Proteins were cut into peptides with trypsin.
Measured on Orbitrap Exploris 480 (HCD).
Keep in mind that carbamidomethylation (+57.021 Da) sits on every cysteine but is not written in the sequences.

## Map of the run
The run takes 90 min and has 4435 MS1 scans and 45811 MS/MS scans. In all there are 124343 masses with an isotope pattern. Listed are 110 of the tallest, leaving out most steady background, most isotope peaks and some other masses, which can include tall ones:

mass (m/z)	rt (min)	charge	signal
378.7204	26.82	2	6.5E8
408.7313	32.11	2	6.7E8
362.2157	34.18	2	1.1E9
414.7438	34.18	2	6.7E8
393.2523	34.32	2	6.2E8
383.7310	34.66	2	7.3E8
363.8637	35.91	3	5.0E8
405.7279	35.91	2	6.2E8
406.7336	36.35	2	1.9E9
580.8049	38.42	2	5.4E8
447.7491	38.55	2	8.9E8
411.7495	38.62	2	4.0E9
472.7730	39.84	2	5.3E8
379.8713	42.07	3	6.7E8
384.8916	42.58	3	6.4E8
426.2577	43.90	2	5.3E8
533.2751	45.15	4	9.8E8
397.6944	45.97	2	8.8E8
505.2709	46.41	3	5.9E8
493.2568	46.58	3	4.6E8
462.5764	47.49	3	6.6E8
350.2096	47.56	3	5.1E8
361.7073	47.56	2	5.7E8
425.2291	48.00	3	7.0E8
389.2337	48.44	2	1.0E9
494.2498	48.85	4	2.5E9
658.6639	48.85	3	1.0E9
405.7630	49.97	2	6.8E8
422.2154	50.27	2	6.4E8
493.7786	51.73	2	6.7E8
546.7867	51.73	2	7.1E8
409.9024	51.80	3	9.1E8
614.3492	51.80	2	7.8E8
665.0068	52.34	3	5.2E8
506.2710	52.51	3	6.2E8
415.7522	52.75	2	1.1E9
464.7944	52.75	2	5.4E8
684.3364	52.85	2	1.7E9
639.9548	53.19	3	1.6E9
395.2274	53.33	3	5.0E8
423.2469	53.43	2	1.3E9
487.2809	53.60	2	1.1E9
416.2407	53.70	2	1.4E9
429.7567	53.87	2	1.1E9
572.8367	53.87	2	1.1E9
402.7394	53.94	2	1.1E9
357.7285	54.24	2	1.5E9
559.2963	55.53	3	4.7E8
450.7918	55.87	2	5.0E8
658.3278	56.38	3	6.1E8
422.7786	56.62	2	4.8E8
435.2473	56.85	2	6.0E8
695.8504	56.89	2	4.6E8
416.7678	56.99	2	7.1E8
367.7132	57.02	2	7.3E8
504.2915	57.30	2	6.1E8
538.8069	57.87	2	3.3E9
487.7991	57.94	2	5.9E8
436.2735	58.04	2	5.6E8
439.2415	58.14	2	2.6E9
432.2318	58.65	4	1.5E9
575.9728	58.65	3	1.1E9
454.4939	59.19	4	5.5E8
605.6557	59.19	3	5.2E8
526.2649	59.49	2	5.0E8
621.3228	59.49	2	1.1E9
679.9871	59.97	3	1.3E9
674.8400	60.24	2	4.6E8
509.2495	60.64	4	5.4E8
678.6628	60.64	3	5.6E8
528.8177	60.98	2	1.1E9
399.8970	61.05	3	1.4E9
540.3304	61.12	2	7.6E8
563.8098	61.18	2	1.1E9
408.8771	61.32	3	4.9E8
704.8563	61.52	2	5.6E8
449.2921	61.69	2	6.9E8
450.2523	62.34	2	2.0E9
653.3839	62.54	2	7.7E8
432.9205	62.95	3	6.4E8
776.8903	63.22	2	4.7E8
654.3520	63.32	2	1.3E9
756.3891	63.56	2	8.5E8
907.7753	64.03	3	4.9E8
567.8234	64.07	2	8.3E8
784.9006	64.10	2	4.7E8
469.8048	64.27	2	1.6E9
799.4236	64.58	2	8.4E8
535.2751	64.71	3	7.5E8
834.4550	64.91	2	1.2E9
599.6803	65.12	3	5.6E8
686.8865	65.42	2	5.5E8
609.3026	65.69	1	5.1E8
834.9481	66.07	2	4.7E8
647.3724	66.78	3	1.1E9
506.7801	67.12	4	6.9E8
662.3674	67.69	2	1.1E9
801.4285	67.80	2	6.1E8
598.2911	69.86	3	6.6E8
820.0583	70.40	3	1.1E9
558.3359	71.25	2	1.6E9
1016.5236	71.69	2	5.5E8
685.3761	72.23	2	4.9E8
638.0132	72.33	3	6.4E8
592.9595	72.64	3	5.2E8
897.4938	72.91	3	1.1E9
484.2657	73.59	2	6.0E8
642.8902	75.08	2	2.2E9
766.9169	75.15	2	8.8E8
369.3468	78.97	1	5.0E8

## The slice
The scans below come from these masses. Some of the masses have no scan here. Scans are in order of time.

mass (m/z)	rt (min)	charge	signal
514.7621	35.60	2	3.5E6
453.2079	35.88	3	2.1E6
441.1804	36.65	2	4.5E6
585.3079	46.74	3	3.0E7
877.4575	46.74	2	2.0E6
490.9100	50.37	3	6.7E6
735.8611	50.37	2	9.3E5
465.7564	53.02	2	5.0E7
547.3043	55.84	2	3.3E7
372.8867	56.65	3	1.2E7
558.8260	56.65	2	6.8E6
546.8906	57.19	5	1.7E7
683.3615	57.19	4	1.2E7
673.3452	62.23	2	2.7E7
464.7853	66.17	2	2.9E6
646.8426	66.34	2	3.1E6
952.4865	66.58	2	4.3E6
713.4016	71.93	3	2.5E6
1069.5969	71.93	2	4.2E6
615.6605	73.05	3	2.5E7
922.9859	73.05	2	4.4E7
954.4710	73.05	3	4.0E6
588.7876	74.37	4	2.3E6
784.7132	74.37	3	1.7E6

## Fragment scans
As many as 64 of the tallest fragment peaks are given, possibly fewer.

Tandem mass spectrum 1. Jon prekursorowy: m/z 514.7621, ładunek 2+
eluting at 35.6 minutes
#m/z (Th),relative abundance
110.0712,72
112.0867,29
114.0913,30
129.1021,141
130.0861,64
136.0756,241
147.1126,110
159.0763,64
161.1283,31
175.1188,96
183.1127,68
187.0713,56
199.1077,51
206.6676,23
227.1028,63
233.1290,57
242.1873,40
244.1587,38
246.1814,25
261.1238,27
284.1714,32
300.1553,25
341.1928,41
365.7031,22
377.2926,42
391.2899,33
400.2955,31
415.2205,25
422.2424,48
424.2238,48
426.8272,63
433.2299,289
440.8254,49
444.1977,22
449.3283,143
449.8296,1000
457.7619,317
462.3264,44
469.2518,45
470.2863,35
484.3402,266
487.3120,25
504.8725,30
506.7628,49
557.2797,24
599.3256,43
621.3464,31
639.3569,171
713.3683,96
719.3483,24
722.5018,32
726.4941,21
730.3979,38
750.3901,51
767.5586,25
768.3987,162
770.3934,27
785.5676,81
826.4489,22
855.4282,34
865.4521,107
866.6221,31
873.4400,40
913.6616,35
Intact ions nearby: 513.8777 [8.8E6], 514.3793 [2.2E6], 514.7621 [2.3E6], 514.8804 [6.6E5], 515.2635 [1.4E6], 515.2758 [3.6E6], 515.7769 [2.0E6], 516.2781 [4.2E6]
Proposed peptide: YPEGIQGHK
Confidence: almost certain
Ions assigned: immonium H (110.07), y1-H2O (129.10), y1-NH3 (130.09), immonium Y (136.08), y1 (147.11), a2 (233.13), b2 (261.12), y2 (284.17), EGI internal (300.16), y3 (341.19), y8-H2O(2+) (424.22), y8(2+) (433.23), y4 (469.25), y6 (639.36), y7-H2O (750.39), y7 (768.40), y8 (865.45)

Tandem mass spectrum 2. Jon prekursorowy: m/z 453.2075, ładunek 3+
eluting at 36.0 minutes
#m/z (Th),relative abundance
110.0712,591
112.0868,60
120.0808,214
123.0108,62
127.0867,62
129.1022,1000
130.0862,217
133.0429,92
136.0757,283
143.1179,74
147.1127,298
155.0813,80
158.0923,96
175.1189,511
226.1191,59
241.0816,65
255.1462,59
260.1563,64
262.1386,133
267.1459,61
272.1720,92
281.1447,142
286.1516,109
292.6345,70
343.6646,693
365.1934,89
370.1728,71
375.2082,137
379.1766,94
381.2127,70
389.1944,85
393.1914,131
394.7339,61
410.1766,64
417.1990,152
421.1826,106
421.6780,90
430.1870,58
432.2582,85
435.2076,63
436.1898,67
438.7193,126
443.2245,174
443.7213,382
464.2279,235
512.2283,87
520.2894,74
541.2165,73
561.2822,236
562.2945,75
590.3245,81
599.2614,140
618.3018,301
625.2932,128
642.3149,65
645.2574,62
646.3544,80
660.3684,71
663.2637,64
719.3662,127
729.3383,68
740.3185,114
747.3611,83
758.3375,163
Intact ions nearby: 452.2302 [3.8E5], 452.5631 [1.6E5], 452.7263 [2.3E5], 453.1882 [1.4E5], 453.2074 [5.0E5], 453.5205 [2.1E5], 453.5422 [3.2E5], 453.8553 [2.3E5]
Proposed peptide: GTHNMAQGPAMSR
Confidence: almost certain
Ions assigned: immonium H (110.07), immonium R-NH3 (112.09), y1-NH3 (158.09), y1 (175.12), GPA internal (226.12), y5(2+) (281.14), y3 (393.19), b4 (410.18), y4 (464.23), b5 (541.22), y5 (561.28), y6 (618.30), y7-NH3 (729.34), b7 (740.32)

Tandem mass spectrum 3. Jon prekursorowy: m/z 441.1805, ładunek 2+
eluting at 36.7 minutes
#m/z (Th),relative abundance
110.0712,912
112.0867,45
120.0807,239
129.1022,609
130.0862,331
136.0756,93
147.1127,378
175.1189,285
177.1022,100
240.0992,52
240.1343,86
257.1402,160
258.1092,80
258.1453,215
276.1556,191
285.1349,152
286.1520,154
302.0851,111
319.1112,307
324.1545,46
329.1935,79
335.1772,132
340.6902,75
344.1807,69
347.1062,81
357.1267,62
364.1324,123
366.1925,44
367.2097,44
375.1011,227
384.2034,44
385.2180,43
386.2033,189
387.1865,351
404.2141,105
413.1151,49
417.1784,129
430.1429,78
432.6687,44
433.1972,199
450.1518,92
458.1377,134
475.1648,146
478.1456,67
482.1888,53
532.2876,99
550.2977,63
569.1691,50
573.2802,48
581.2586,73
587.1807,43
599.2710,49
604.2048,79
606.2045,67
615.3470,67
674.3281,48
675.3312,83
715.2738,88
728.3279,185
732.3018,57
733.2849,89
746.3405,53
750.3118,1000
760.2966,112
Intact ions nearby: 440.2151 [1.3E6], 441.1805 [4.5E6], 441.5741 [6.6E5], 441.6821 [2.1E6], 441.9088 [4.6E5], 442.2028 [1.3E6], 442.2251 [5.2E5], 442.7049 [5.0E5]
Proposed peptide: unknown

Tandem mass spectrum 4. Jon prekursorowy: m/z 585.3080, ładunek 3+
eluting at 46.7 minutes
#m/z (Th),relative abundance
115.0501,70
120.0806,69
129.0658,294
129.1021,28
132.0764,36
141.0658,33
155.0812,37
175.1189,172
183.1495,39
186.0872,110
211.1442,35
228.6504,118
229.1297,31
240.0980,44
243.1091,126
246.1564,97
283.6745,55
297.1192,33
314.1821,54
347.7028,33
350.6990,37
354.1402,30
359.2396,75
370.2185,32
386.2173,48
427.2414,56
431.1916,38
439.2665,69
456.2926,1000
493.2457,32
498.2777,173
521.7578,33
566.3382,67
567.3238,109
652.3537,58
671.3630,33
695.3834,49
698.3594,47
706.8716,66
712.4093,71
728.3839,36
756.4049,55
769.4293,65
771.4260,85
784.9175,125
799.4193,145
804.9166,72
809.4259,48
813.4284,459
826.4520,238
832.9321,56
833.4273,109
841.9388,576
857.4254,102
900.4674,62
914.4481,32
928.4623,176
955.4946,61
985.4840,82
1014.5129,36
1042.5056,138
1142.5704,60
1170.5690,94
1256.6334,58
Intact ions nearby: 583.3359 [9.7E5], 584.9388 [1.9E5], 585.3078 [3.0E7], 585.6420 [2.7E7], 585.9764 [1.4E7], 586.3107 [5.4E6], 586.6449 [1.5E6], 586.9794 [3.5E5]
Proposed peptide: AGGGVRPGFEGGQQPLAR
Confidence: almost certain
Ions assigned: GG internal (115.05), immonium F (120.08), b2 (129.07), PG internal (155.08), y1 (175.12), PL-CO internal (183.15), b3 (186.09), PL internal (211.14), y4(2+) (228.65), y2-NH3 (229.13), b4 (243.11), y2 (246.16), y3 (359.24), GGVR internal (370.22), PGFE internal (431.19), y4-NH3 (439.27), y4 (456.29), b11(2+) (493.25), b6 (498.28), b12(2+) (521.76), y5-NH3 (567.32), b8 (652.35), y6-NH3 (695.38), y13-NH3(2+) (698.36), y13(2+) (706.87), y6 (712.41), y14(2+) (756.40), y7 (769.43), a9 (771.43), y15(2+) (784.92), b9 (799.42), y16-NH3(2+) (804.92), y8-NH3 (809.43), y16(2+) (813.43), y8 (826.45), y17-H2O(2+) (832.93), y17-NH3(2+) (833.43), y17(2+) (841.94), a10 (900.47), b10 (928.46), y9 (955.49), b11 (985.48), a12 (1014.51), b12 (1042.51), a13 (1142.57), b13 (1170.57), y12 (1256.63)

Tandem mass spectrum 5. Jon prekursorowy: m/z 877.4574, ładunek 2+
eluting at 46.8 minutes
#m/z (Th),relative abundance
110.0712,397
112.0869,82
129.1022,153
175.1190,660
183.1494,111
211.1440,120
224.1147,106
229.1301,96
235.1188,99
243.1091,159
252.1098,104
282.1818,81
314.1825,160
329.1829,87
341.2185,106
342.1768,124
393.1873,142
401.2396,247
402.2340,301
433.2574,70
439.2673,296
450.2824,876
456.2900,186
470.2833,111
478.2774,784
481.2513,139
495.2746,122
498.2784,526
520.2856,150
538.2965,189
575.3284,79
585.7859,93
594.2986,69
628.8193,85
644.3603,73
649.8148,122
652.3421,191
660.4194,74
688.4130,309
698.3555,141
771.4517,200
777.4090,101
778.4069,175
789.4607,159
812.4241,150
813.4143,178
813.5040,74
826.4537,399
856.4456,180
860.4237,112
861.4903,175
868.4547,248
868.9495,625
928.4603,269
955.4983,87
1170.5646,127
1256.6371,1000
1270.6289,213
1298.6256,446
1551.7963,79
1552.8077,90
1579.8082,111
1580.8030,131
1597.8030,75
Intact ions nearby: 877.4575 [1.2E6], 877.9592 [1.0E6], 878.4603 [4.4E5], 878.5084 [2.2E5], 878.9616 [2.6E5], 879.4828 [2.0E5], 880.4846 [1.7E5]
The same neutral mass as scan 4, in a different charge state and at about the same time. Shared peaks include scan 4's b6, b10, b13, y1, y4, y8, y9 and y12.
Proposed peptide: AGGGVRPGFEGGQQPLAR
Confidence: almost certain
Ions assigned: immonium R-NH3 (112.09), y1 (175.12), PL-CO internal (183.15), PL internal (211.14), y2-NH3 (229.13), b4 (243.11), PLA internal (282.18), a5 (314.18), b5 (342.18), y4-NH3 (439.27), y4 (456.29), a6 (470.28), b6-NH3 (481.25), b6 (498.28), b13(2+) (585.79), y12(2+) (628.82), b14(2+) (649.81), y8 (826.45), prec-H2O(2+) (868.45), prec-NH3(2+) (868.95), b10 (928.46), y9 (955.50), b13 (1170.56), y12 (1256.64), a14 (1270.63), b14 (1298.63), y15-NH3 (1551.80), y15-NH3 13C (1552.81), b17 (1579.81), b17 13C (1580.80)

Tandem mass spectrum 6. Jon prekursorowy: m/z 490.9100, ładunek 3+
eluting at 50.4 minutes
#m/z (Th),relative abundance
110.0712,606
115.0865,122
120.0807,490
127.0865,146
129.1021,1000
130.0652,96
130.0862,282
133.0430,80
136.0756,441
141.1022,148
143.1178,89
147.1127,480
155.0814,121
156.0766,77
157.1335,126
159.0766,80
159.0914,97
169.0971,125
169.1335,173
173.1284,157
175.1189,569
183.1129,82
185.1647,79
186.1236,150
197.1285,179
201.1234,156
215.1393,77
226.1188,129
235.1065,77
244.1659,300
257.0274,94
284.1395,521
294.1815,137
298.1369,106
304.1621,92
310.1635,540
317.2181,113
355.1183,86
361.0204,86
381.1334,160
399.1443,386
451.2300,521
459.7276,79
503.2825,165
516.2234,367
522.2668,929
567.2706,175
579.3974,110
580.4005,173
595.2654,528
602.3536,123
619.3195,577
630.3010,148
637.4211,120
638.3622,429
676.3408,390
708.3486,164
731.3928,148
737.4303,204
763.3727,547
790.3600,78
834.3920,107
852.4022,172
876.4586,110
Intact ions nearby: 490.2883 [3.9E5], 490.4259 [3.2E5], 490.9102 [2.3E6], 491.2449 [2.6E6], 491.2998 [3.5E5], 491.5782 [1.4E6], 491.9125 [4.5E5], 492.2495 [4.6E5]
Proposed peptide: CTHPVLSGPAFER
Confidence: almost certain
Ions assigned: immonium H (110.07), immonium F (120.08), GP-CO internal (127.09), a1 (133.04), PA-CO internal (141.10), GP internal (155.08), PA internal (169.10), PV-CO internal (169.13), LS-CO internal (173.13), y1 (175.12), LS-H2O internal (183.11), PV internal (197.13), LS internal (201.12), y3(2+) (226.12), b5(2+) (298.14), y2 (304.16), y5(2+) (310.16), b3-H2O (381.13), b3 (399.14), y3 (451.23), y4 (522.27), a5 (567.27), b5 (595.27), y5 (619.32), y6 (676.34), b6 (708.35), y7 (763.37), b8-H2O (834.39), b8 (852.40), y8 (876.46)

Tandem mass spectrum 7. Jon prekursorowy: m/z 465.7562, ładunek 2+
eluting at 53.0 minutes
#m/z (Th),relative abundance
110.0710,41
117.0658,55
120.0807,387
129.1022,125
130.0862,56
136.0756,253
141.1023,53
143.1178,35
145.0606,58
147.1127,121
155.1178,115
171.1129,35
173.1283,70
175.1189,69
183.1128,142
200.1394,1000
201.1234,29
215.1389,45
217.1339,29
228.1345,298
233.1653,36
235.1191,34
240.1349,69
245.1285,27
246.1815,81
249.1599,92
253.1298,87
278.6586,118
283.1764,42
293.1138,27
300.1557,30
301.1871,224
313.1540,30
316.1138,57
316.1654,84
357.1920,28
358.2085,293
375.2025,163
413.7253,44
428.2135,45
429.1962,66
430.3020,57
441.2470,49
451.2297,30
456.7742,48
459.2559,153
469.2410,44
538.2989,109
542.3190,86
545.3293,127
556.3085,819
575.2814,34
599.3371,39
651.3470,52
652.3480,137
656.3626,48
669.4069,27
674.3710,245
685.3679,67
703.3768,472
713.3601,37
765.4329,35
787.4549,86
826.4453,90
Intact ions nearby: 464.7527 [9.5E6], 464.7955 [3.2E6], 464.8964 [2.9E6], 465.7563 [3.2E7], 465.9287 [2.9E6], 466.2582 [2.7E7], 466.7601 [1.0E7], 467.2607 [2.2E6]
Proposed peptide: NLFPTGPGK
Confidence: almost certain
Ions assigned: immonium F (120.08), y1-H2O (129.10), y1-NH3 (130.09), y1 (147.11), a2 (200.14), FP-CO internal (217.13), b2 (228.13), FP internal (245.13), y6(2+) (278.66), y3-H2O (283.18), y3 (301.19), b3-H2O (357.19), y4 (358.21), b3 (375.20), y5-H2O (441.25), y5 (459.26), y6-H2O (538.30), y6 (556.31), y7-H2O (685.37), y7 (703.38)

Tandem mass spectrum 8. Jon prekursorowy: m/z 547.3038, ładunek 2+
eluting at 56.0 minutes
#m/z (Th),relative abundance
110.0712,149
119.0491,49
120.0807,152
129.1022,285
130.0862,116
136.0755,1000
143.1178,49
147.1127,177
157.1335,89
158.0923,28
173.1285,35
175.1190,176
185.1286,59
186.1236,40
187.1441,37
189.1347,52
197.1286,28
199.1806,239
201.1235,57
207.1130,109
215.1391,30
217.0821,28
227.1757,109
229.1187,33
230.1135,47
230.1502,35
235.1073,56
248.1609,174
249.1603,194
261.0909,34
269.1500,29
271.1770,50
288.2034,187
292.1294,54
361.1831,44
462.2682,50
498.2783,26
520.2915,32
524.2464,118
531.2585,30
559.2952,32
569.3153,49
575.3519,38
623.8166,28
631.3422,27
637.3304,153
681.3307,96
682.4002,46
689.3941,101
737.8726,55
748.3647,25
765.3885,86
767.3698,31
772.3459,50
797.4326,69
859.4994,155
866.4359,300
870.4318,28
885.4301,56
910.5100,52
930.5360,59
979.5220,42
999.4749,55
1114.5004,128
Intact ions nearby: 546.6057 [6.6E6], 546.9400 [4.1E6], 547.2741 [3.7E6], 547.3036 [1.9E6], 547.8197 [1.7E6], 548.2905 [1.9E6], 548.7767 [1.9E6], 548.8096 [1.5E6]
Proposed peptide: YAGLNLTVSR
Confidence: almost certain
Ions assigned: immonium Y (136.08), y1-NH3 (158.09), y1 (175.12), a2 (207.11), b2 (235.11), b3 (292.13), y4 (462.27), y5 (575.35), y6 (689.39), y8 (859.50), y9 (930.54)
Probable co-eluting peptide: ALLDLAVHSR (2+, m/z 547.82): b2 (185.13), y4 (498.28), y5 (569.32), y6 (682.40), y8 (910.51)

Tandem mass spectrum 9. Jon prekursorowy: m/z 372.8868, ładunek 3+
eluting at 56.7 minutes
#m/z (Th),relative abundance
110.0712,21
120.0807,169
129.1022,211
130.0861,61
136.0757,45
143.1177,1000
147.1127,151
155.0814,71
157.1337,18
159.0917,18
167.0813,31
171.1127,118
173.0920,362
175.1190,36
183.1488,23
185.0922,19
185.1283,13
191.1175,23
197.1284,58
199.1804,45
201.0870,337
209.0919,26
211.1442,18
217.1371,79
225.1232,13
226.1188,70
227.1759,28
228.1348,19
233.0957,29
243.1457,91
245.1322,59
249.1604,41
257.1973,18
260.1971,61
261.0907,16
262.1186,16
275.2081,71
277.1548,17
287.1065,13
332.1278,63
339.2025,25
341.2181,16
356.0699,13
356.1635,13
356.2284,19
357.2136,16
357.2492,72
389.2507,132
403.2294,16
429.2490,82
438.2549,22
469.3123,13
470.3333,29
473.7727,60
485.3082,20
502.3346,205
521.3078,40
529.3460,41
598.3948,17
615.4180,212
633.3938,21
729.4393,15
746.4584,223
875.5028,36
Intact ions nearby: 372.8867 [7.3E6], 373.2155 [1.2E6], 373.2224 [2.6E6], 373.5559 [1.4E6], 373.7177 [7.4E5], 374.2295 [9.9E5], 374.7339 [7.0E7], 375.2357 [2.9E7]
Proposed peptide: GIAEMLLNKK
Confidence: almost certain
Ions assigned: y1-H2O (129.10), y1-NH3 (130.09), a2 (143.12), y1 (147.11), IA-CO internal (157.13), b2 (171.11), AE-CO internal (173.09), IA internal (185.13), LL-CO internal (199.18), AE internal (201.09), ML-CO internal (217.14), LL internal (227.18), LN internal (228.13), EM-CO internal (233.10), NK internal (243.15), ML internal (245.13), y2-H2O (257.20), EM internal (261.09), y2 (275.21), AEM internal (332.13), LLN internal (341.22), LNK internal (356.23), y3 (389.25), y7-H2O(2+) (429.25), y7(2+) (438.25), LLNK internal (469.31), y8(2+) (473.77), y4-NH3 (485.31), y4 (502.33), y9-H2O(2+) (521.31), y5-NH3 (598.39), y5 (615.42), y6-NH3 (729.44), y6 (746.46), y7 (875.50)

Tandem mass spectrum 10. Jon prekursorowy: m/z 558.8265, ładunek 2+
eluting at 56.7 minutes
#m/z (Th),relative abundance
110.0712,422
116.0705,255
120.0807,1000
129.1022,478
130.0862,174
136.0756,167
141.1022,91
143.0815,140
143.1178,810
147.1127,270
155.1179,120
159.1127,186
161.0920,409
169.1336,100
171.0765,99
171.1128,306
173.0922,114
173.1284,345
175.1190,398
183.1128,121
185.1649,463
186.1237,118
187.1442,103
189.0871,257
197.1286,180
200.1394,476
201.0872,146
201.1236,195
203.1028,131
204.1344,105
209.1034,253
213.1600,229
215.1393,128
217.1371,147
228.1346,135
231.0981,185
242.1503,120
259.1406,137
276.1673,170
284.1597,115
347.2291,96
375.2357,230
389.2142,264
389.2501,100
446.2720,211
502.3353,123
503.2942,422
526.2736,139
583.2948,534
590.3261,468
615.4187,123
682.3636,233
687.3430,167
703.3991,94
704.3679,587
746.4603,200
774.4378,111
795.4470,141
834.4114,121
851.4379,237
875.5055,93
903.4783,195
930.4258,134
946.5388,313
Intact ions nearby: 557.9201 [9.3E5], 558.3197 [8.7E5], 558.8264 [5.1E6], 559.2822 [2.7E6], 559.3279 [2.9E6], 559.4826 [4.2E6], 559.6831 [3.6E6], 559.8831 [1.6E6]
Same neutral mass as scan 9, in a different charge state and at about the same time. The peaks in common include scan 9's b2, y1, y3, y4, y5, y6 and y7.
Proposed peptide: GIAEMLLNKK
Confidence: almost certain
Ions assigned: y1-H2O (129.10), y1-NH3 (130.09), a2 (143.12), y1 (147.11), b2 (171.11), b3 (242.15), y3 (389.25), y4 (502.34), y5 (615.42), y6 (746.46), y7 (875.51), y8 (946.54)

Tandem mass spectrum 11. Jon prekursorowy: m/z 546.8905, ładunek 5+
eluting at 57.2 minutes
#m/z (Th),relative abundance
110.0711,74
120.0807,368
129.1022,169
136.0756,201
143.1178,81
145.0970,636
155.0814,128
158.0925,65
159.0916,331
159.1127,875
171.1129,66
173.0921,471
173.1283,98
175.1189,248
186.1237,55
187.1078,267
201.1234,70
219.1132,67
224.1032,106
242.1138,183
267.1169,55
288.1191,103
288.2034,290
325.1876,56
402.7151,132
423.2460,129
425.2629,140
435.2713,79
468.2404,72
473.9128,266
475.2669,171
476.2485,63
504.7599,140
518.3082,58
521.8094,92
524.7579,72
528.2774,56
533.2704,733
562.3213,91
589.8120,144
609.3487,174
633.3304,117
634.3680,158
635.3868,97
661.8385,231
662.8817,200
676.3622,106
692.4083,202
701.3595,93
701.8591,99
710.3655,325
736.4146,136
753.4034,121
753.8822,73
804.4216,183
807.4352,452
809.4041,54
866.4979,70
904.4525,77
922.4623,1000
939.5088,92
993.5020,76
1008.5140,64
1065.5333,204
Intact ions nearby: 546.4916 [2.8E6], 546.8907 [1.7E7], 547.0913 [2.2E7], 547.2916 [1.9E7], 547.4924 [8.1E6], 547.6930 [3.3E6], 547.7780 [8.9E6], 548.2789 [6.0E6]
Proposed peptide: SVWGGKPGAVLTASPGSIGGFGANHHLR
Confidence: almost certain
Ions assigned: immonium H (110.07), immonium F (120.08), AV-CO internal (143.12), TA-CO internal (145.10), PG internal (155.08), y1-NH3 (158.09), immonium W (159.09), a2 (159.11), AV internal (171.11), TA internal (173.09), SI-CO internal (173.13), y1 (175.12), GK internal (186.12), b2 (187.11), SI internal (201.12), SPG-H2O internal (224.10), SPG internal (242.11), y2 (288.20), PGAV internal (325.19), y7(2+) (402.72), y3 (425.26), y14(3+) (473.91), y8(2+) (476.25), y9(2+) (504.76), y10-NH3(2+) (524.76), y10(2+) (533.27), y4 (562.32), y11(2+) (589.81), y12(2+) (633.33), y13(2+) (661.84), y5 (676.36), y14-H2O(2+) (701.36), y14-NH3(2+) (701.86), y14(2+) (710.37), y15(2+) (753.88), y7 (804.42), b10 (939.51), y9 (1008.51), y10 (1065.53)

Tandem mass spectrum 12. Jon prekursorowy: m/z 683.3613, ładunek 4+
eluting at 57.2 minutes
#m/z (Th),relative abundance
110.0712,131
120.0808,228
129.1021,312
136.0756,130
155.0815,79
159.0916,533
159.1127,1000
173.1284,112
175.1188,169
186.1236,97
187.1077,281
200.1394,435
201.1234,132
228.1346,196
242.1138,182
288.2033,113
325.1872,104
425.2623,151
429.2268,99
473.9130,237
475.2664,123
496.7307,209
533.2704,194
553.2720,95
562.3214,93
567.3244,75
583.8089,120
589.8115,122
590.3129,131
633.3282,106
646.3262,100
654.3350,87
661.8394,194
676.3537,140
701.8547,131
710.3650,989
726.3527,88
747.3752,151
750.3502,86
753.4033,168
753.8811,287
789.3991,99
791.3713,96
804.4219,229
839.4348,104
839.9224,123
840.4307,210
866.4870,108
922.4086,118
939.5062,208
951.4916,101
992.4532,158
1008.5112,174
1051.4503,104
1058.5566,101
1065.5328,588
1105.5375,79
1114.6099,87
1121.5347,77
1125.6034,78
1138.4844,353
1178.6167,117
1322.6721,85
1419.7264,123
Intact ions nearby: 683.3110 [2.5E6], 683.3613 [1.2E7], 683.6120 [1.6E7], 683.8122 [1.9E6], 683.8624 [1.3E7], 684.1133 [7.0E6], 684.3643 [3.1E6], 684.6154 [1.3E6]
The same neutral mass as scan 11, in a different charge state and at about the same time. The peaks in common include that scan's y10, y10(2+), y11(2+), y12(2+), y13(2+), y14(2+), y14(3+) and y15(2+).
Proposed peptide: SVWGGKPGAVLTASPGSIGGFGANHHLR
Confidence: almost certain
Ions assigned: immonium H (110.07), immonium F (120.08), PG internal (155.08), immonium W (159.09), a2 (159.11), SI-CO internal (173.13), y1 (175.12), GK internal (186.12), b2 (187.11), SI internal (201.12), GAV internal (228.13), SPG internal (242.11), y2 (288.20), PGAV internal (325.19), y3 (425.26), WGGK internal (429.23), y14(3+) (473.91), y10(2+) (533.27), y4 (562.32), y11(2+) (589.81), y25(4+) (590.31), y12(2+) (633.33), y13(2+) (661.84), y14-NH3(2+) (701.85), y14(2+) (710.37), y15(2+) (753.88), y16(2+) (789.40), y7 (804.42), y17(2+) (839.92), b9 (840.43), b10 (939.51), y8 (951.49), y9 (1008.51), y22(2+) (1058.56), y10 (1065.53), y11 (1178.62), y13 (1322.67), y14 (1419.73)

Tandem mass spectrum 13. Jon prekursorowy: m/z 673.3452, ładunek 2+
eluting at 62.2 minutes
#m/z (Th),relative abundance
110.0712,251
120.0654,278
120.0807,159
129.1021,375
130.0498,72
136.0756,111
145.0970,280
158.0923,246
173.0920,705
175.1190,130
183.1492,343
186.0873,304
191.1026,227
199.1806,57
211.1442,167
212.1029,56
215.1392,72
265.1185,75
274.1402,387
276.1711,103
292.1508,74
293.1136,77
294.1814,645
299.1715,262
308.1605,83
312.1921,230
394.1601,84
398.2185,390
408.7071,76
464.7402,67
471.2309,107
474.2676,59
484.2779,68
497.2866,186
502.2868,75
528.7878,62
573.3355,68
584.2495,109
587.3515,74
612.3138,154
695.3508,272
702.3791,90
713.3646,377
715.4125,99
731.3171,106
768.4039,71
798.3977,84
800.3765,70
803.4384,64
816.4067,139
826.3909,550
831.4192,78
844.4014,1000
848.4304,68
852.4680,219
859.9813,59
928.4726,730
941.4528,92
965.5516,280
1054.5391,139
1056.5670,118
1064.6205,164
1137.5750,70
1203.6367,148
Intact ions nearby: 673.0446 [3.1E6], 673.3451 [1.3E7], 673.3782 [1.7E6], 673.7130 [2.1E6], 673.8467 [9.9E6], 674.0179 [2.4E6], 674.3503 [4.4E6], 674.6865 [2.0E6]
Proposed peptide: IFHVDTMPITAT
Confidence: almost certain
Ions assigned: immonium H (110.07), y1 (120.07), immonium F (120.08), y2-H2O (173.09), PI-CO internal (183.15), y2 (191.10), PI internal (211.14), IT internal (215.14), y3-H2O (274.14), y3 (292.15), PIT-H2O internal (294.18), PIT internal (312.19), b3 (398.22), b8(2+) (471.23), y5-H2O (484.28), b4 (497.29), y5 (502.29), b5 (612.31), b6-H2O (695.35), b6 (713.36), a7 (816.41), b7-H2O (826.39), b7 (844.40), b8 (941.45), b9 (1054.54), b10-H2O (1137.58)

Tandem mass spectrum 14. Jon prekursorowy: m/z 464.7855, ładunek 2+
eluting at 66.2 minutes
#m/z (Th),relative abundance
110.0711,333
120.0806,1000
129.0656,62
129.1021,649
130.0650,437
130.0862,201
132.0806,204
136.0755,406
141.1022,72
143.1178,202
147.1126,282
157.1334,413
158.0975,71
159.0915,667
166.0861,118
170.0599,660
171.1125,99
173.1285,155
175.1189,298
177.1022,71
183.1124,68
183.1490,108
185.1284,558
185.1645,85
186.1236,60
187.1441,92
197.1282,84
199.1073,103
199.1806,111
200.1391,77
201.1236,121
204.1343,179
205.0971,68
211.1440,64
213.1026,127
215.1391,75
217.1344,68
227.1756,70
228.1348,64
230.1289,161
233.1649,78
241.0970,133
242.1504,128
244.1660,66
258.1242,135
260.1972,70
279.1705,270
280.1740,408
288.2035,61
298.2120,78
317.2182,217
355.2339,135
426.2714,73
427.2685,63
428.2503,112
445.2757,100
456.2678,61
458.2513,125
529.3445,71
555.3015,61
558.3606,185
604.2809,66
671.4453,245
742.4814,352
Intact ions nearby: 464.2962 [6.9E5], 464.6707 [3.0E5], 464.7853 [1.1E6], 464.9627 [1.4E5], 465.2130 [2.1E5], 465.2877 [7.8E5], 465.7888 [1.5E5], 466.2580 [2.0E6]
Proposed peptide: WALLQLGK
Confidence: almost certain
Ions assigned: y1-H2O (129.10), y1-NH3 (130.09), y1 (147.11), immonium W (159.09), y2-H2O (186.12), y2 (204.13), a2 (230.13), b2 (258.12), ALL internal (298.21), y3 (317.22), LLQ internal (355.23), ALLQ internal (426.27), y4-H2O (427.27), y4-NH3 (428.25), y4 (445.28), prec-NH3(2+) (456.27), y5 (558.36), y6 (671.45), y7 (742.48)

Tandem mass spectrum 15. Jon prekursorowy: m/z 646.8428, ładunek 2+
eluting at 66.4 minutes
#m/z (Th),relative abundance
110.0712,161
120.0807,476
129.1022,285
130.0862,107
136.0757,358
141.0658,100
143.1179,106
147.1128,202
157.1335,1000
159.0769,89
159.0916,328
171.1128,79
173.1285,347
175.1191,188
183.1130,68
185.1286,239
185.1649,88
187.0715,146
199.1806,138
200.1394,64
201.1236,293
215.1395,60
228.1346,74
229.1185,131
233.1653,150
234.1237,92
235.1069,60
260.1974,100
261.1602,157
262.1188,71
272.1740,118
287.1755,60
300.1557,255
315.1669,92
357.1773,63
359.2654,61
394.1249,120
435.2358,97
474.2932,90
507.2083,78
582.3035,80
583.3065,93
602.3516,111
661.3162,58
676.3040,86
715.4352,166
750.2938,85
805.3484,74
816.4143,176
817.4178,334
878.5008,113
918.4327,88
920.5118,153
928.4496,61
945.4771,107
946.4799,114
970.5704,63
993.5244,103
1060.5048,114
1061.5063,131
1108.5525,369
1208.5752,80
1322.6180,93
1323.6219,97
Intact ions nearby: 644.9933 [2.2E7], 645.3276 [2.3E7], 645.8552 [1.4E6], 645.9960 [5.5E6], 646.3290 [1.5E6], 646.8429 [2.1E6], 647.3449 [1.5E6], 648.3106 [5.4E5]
Proposed peptide: AIDDYLQDVIK
Confidence: almost certain
Ions assigned: y1-H2O (129.10), y1-NH3 (130.09), immonium Y (136.08), y1 (147.11), a2 (157.13), b2 (185.13), y2 (260.20), b3 (300.16), LQD internal (357.18), y3 (359.27), DDY internal (394.12), y4 (474.29), IDDY internal (507.21), y5 (602.35), y6 (715.44), y7 (878.50), y8 (993.52), y9 (1108.55)

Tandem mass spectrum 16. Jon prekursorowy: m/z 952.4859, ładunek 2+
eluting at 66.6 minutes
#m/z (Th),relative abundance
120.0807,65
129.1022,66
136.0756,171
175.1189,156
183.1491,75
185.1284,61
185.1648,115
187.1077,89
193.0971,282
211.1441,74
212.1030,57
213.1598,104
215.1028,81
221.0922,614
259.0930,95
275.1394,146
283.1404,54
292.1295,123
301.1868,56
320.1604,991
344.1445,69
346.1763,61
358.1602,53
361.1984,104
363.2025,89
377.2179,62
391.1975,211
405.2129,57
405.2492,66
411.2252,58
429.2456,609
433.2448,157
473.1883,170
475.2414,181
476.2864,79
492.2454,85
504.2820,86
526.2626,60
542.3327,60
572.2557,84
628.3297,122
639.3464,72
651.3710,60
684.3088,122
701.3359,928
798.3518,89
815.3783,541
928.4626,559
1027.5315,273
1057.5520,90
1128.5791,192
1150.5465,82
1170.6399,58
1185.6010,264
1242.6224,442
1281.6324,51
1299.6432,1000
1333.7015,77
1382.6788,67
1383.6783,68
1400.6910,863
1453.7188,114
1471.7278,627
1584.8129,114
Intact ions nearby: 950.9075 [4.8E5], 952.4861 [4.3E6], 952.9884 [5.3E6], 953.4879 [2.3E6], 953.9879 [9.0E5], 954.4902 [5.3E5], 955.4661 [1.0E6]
Proposed peptide: GYVIATGGGTVLNPENWR
Confidence: almost certain
Ions assigned: immonium Y (136.08), y1 (175.12), IA internal (185.13), VI-CO internal (185.16), a2 (193.10), NP internal (212.10), VI internal (213.16), b2 (221.09), b3 (320.16), y2 (361.20), a4 (405.25), b4 (433.24), y3 (475.24), a5 (476.29), b5 (504.28), y5-NH3 (684.31), y5 (701.34), y6-NH3 (798.35), y6 (815.38), y7 (928.46), y8 (1027.53), y9 (1128.58), y10 (1185.60), y11 (1242.62), y12-H2O (1281.63), y12 (1299.64), y13-H2O (1382.68), y13-H2O 13C (1383.68), y13 (1400.69), y14-H2O (1453.72), y14 (1471.73), y15 (1584.81)

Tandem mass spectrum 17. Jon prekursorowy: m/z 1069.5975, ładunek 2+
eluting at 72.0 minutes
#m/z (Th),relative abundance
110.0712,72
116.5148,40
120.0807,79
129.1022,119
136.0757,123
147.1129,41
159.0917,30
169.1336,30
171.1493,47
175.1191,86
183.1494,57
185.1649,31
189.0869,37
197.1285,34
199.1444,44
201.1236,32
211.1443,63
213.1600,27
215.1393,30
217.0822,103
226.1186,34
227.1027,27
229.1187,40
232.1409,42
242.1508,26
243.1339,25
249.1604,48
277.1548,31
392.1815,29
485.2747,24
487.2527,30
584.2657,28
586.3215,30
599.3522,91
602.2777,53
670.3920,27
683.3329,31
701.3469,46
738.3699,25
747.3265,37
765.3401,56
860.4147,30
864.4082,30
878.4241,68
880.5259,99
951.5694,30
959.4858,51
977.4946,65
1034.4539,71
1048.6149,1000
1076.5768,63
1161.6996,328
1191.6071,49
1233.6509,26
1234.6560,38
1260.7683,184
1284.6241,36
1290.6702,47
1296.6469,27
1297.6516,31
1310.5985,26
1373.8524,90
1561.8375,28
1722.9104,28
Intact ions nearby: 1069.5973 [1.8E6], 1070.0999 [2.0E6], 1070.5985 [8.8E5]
Proposed peptide: YIDTGSQLVIPAPLAPEVVR
Confidence: almost certain
Ions assigned: immonium Y (136.08), VV-CO internal (171.15), y1 (175.12), IP-CO internal (183.15), LV-CO internal (185.16), DT-CO internal (189.09), VV internal (199.14), ID-CO internal (201.12), IP internal (211.14), LV internal (213.16), DT internal (217.08), PE internal (227.10), ID internal (229.12), QL internal (242.15), a2 (249.16), b2 (277.15), b3 (392.18), y4-NH3 (485.27), y5 (599.35), y6 (670.39), b7-H2O (747.33), b7 (765.34), b8-H2O (860.41), b8 (878.42), y8 (880.53), y9 (951.57), b9-H2O (959.49), b9 (977.49), y10 (1048.61), y11 (1161.70), y12 (1260.77), y13 (1373.85)

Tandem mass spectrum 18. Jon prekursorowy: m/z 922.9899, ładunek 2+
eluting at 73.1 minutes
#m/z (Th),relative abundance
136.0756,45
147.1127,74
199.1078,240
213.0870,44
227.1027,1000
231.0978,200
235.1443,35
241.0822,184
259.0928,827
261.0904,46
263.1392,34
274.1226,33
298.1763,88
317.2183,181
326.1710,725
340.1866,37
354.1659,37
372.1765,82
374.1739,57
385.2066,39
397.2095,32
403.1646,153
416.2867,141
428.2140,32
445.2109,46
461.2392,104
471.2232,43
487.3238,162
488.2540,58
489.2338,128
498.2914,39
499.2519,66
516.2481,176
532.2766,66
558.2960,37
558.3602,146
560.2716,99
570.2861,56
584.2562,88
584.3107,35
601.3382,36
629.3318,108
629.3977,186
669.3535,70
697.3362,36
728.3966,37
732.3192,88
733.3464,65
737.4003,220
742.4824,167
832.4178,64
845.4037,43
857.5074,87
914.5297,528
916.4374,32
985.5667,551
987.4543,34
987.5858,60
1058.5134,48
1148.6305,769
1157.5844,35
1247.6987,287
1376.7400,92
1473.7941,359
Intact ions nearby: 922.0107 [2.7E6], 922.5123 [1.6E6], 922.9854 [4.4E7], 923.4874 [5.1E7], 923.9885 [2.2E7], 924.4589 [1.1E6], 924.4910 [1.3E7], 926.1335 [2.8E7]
Proposed peptide: EEIPEVYAGDIAAAVGLK
Confidence: almost certain
Ions assigned: immonium Y (136.08), y1 (147.11), PE-CO internal (199.11), PE internal (227.10), a2 (231.10), VY-CO internal (235.14), b2-H2O (241.08), b2 (259.09), VY internal (263.14), y3 (317.22), PEV internal (326.17), EIP internal (340.19), b3-H2O (354.17), b3 (372.18), y4 (416.29), y5 (487.32), PEVY internal (489.23), y6 (558.36), PEVYA internal (560.27), y7 (629.40), b6 (697.34), y15-H2O(2+) (728.40), y15(2+) (737.40), y8 (742.48), y9 (857.51), y10 (914.53), y11 (985.57), y12 (1148.63), y13 (1247.70), y14 (1376.74), y15 (1473.79)

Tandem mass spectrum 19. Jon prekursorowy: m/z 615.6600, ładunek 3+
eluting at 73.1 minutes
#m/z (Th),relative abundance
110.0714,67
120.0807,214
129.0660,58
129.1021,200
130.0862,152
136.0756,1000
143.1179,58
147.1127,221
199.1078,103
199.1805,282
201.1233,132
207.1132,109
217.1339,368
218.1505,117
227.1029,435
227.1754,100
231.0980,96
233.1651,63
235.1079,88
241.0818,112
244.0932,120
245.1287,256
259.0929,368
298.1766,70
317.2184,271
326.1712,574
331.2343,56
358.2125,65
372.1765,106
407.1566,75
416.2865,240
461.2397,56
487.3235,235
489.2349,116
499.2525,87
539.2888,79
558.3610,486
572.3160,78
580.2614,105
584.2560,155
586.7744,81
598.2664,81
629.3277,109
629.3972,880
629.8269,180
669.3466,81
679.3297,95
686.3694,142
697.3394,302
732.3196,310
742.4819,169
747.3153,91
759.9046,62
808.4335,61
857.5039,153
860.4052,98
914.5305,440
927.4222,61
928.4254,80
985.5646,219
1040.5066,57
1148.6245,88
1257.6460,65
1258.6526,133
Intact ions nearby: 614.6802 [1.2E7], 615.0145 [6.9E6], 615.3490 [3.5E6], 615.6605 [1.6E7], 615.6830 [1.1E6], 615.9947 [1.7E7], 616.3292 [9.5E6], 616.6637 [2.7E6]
The same neutral mass as scan 18, at another charge and at about the same time. Recurring here: scan 18's y5, y6, y7, y8, y9, y10, y11 and y12.
Proposed peptide: EEIPEVYAGDIAAAVGLK
Confidence: almost certain
Ions assigned: AG internal (129.07), y1-H2O (129.10), y1-NH3 (130.09), immonium Y (136.08), y1 (147.11), PE-CO internal (199.11), YA-CO internal (207.11), PE internal (227.10), a2 (231.10), YA internal (235.11), b2-H2O (241.08), AGD internal (244.09), b2 (259.09), y3 (317.22), PEV internal (326.17), b3 (372.18), YAGD internal (407.16), y4 (416.29), y5 (487.32), PEVY internal (489.23), y6 (558.36), b5-H2O (580.26), b5 (598.27), y7 (629.40), a6 (669.35), b6-H2O (679.33), b6 (697.34), y8 (742.48), y9 (857.50), b7 (860.41), y10 (914.53), y11 (985.56), y12 (1148.62)

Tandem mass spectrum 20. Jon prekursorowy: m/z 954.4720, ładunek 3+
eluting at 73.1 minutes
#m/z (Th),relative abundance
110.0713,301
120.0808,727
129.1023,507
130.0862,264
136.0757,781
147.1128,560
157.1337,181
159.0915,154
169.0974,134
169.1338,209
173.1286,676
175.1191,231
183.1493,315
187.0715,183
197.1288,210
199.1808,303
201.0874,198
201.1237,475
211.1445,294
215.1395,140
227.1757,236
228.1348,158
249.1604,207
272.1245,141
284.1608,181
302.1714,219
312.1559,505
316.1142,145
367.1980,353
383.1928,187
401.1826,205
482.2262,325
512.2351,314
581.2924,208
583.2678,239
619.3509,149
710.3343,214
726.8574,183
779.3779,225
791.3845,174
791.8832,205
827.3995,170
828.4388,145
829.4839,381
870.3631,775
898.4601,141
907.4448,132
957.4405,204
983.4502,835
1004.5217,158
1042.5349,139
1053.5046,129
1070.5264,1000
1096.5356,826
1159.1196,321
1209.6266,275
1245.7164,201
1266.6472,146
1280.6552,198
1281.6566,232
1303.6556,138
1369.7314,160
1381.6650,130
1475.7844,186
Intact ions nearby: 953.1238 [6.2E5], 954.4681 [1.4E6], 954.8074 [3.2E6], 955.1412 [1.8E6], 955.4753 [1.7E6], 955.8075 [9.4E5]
Proposed peptide: TVENFTHAGLPVDAEAILLCEVDGYK
Confidence: almost certain
Ions assigned: immonium H (110.07), immonium F (120.08), y1-H2O (129.10), y1-NH3 (130.09), immonium Y (136.08), y1 (147.11), PV-CO internal (169.13), a2 (173.13), LP-CO internal (183.15), DA internal (187.07), PV internal (197.13), IL-CO internal (199.18), AE internal (201.09), b2 (201.12), LP internal (211.14), IL internal (227.18), AEA internal (272.12), a3 (302.17), b3-H2O (312.16), DAE internal (316.11), y3 (367.20), PVDA internal (383.19), y4 (482.23), PVDAE internal (512.24), y5 (581.29), PVDAEA internal (583.27), y6 (710.33), b14(2+) (726.86), b15(2+) (791.38), b15(2+) 13C (791.88), y7 (870.36), b9 (957.44), y8 (983.45), a10 (1042.53), b10-NH3 (1053.50), b10 (1070.53), y9 (1096.54), y10 (1209.63), b12 (1266.65), y11 (1280.66), y11 13C (1281.66), b13 (1381.67)

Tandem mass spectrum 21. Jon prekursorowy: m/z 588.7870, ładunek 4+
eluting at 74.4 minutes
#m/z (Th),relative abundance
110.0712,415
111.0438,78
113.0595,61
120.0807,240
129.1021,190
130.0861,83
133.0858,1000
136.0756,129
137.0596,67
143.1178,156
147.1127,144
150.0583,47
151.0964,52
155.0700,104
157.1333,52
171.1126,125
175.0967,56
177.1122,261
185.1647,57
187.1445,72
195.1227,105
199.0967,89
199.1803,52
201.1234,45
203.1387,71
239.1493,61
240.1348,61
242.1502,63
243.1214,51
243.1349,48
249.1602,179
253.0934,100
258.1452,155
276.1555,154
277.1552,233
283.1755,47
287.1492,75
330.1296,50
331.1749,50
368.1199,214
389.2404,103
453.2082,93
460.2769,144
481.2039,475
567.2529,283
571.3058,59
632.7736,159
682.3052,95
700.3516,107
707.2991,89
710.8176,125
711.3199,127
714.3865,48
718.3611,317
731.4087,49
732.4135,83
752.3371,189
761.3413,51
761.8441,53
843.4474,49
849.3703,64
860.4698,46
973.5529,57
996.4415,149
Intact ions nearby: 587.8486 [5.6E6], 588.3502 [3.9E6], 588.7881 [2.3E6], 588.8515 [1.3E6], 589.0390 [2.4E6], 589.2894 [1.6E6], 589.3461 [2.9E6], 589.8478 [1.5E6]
Proposed peptide: HDN[+0.9840]LPEAAFHMVGTIEEAIEK
Confidence: almost certain
Ions assigned: immonium H (110.07), immonium F (120.08), y1-H2O (129.10), y1-NH3 (130.09), y1 (147.11), y3(2+) (195.12), IE internal (243.13), b2 (253.09), y2-H2O (258.15), y2 (276.16), EEA internal (330.13), b3 (368.12), y3 (389.24), a4 (453.21), y4 (460.28), b4 (481.20), b10(2+) (567.25), y5-H2O (571.31), b11(2+) (632.77), b12(2+) (682.31), y6-H2O (700.35), b6 (707.30), b13(2+) (710.82), b13(2+) 13C (711.32), y6 (718.36), b14-H2O(2+) (752.34), b14(2+) (761.34), b14(2+) 13C (761.84), b8 (849.37), b9 (996.44)

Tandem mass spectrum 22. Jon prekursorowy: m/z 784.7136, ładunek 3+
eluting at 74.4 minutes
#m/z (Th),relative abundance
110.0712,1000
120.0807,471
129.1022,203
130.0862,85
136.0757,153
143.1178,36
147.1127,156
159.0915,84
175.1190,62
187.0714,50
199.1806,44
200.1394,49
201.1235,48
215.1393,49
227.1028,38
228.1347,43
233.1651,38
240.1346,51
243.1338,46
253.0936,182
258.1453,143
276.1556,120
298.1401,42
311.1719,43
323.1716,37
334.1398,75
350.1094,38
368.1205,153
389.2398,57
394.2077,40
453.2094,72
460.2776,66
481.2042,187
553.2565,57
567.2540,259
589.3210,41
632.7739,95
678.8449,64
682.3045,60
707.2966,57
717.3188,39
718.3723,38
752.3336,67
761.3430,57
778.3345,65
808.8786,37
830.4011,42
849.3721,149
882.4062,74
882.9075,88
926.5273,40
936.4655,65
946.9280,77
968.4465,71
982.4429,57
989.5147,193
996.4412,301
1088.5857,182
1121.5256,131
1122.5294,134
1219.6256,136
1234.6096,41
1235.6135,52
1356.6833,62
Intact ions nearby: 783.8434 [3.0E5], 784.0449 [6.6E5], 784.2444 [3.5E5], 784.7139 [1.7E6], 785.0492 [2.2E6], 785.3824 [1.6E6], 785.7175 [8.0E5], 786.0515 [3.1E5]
The same neutral mass as scan 21, at another charge and at about the same time. Recurring here: that scan's b10(2+), b11(2+), b12(2+), b14(2+), y1, y2, y3 and y4.
Proposed peptide: HDN[+0.9840]LPEAAFHMVGTIEEAIEK
Confidence: almost certain
Ions assigned: immonium H (110.07), immonium F (120.08), y1-H2O (129.10), y1-NH3 (130.09), y1 (147.11), TI internal (215.14), PE internal (227.10), IE internal (243.13), b2 (253.09), y2-H2O (258.15), y2 (276.16), PEA internal (298.14), b3-H2O (350.11), b3 (368.12), y3 (389.24), a4 (453.21), y4 (460.28), b4 (481.20), b10(2+) (567.25), y5 (589.32), b11(2+) (632.77), y12(2+) (678.84), b12(2+) (682.30), b6 (707.30), b14-H2O(2+) (752.33), b14(2+) (761.34), b7 (778.33), b15-H2O(2+) (808.88), b8 (849.37), b16(2+) (882.41), b16(2+) 13C (882.91), y17(2+) (936.47), b17(2+) (946.93), a9 (968.45), b18(2+) (982.44), y9 (989.51), b9 (996.44), y10 (1088.59), y11 (1219.63), y12 (1356.68)

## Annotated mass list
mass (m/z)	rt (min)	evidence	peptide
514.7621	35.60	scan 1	YPEGIQGHK
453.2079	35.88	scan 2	GTHNMAQGPAMSR
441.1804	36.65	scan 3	unknown
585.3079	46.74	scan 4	AGGGVRPGFEGGQQPLAR
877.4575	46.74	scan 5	AGGGVRPGFEGGQQPLAR
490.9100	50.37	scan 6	CTHPVLSGPAFER
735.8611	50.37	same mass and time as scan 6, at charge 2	CTHPVLSGPAFER
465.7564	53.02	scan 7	NLFPTGPGK
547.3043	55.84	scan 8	YAGLNLTVSR
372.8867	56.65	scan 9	GIAEMLLNKK
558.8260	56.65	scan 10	GIAEMLLNKK
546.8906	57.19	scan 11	SVWGGKPGAVLTASPGSIGGFGANHHLR
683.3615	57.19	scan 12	SVWGGKPGAVLTASPGSIGGFGANHHLR
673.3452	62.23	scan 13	IFHVDTMPITAT
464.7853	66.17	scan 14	WALLQLGK
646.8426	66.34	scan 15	AIDDYLQDVIK
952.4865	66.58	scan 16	GYVIATGGGTVLNPENWR
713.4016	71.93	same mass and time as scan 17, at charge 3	YIDTGSQLVIPAPLAPEVVR
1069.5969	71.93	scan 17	YIDTGSQLVIPAPLAPEVVR
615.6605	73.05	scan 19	EEIPEVYAGDIAAAVGLK
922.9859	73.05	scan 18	EEIPEVYAGDIAAAVGLK
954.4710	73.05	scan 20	TVENFTHAGLPVDAEAILLCEVDGYK
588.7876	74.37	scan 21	HDN[+0.9840]LPEAAFHMVGTIEEAIEK
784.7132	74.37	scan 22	HDN[+0.9840]LPEAAFHMVGTIEEAIEK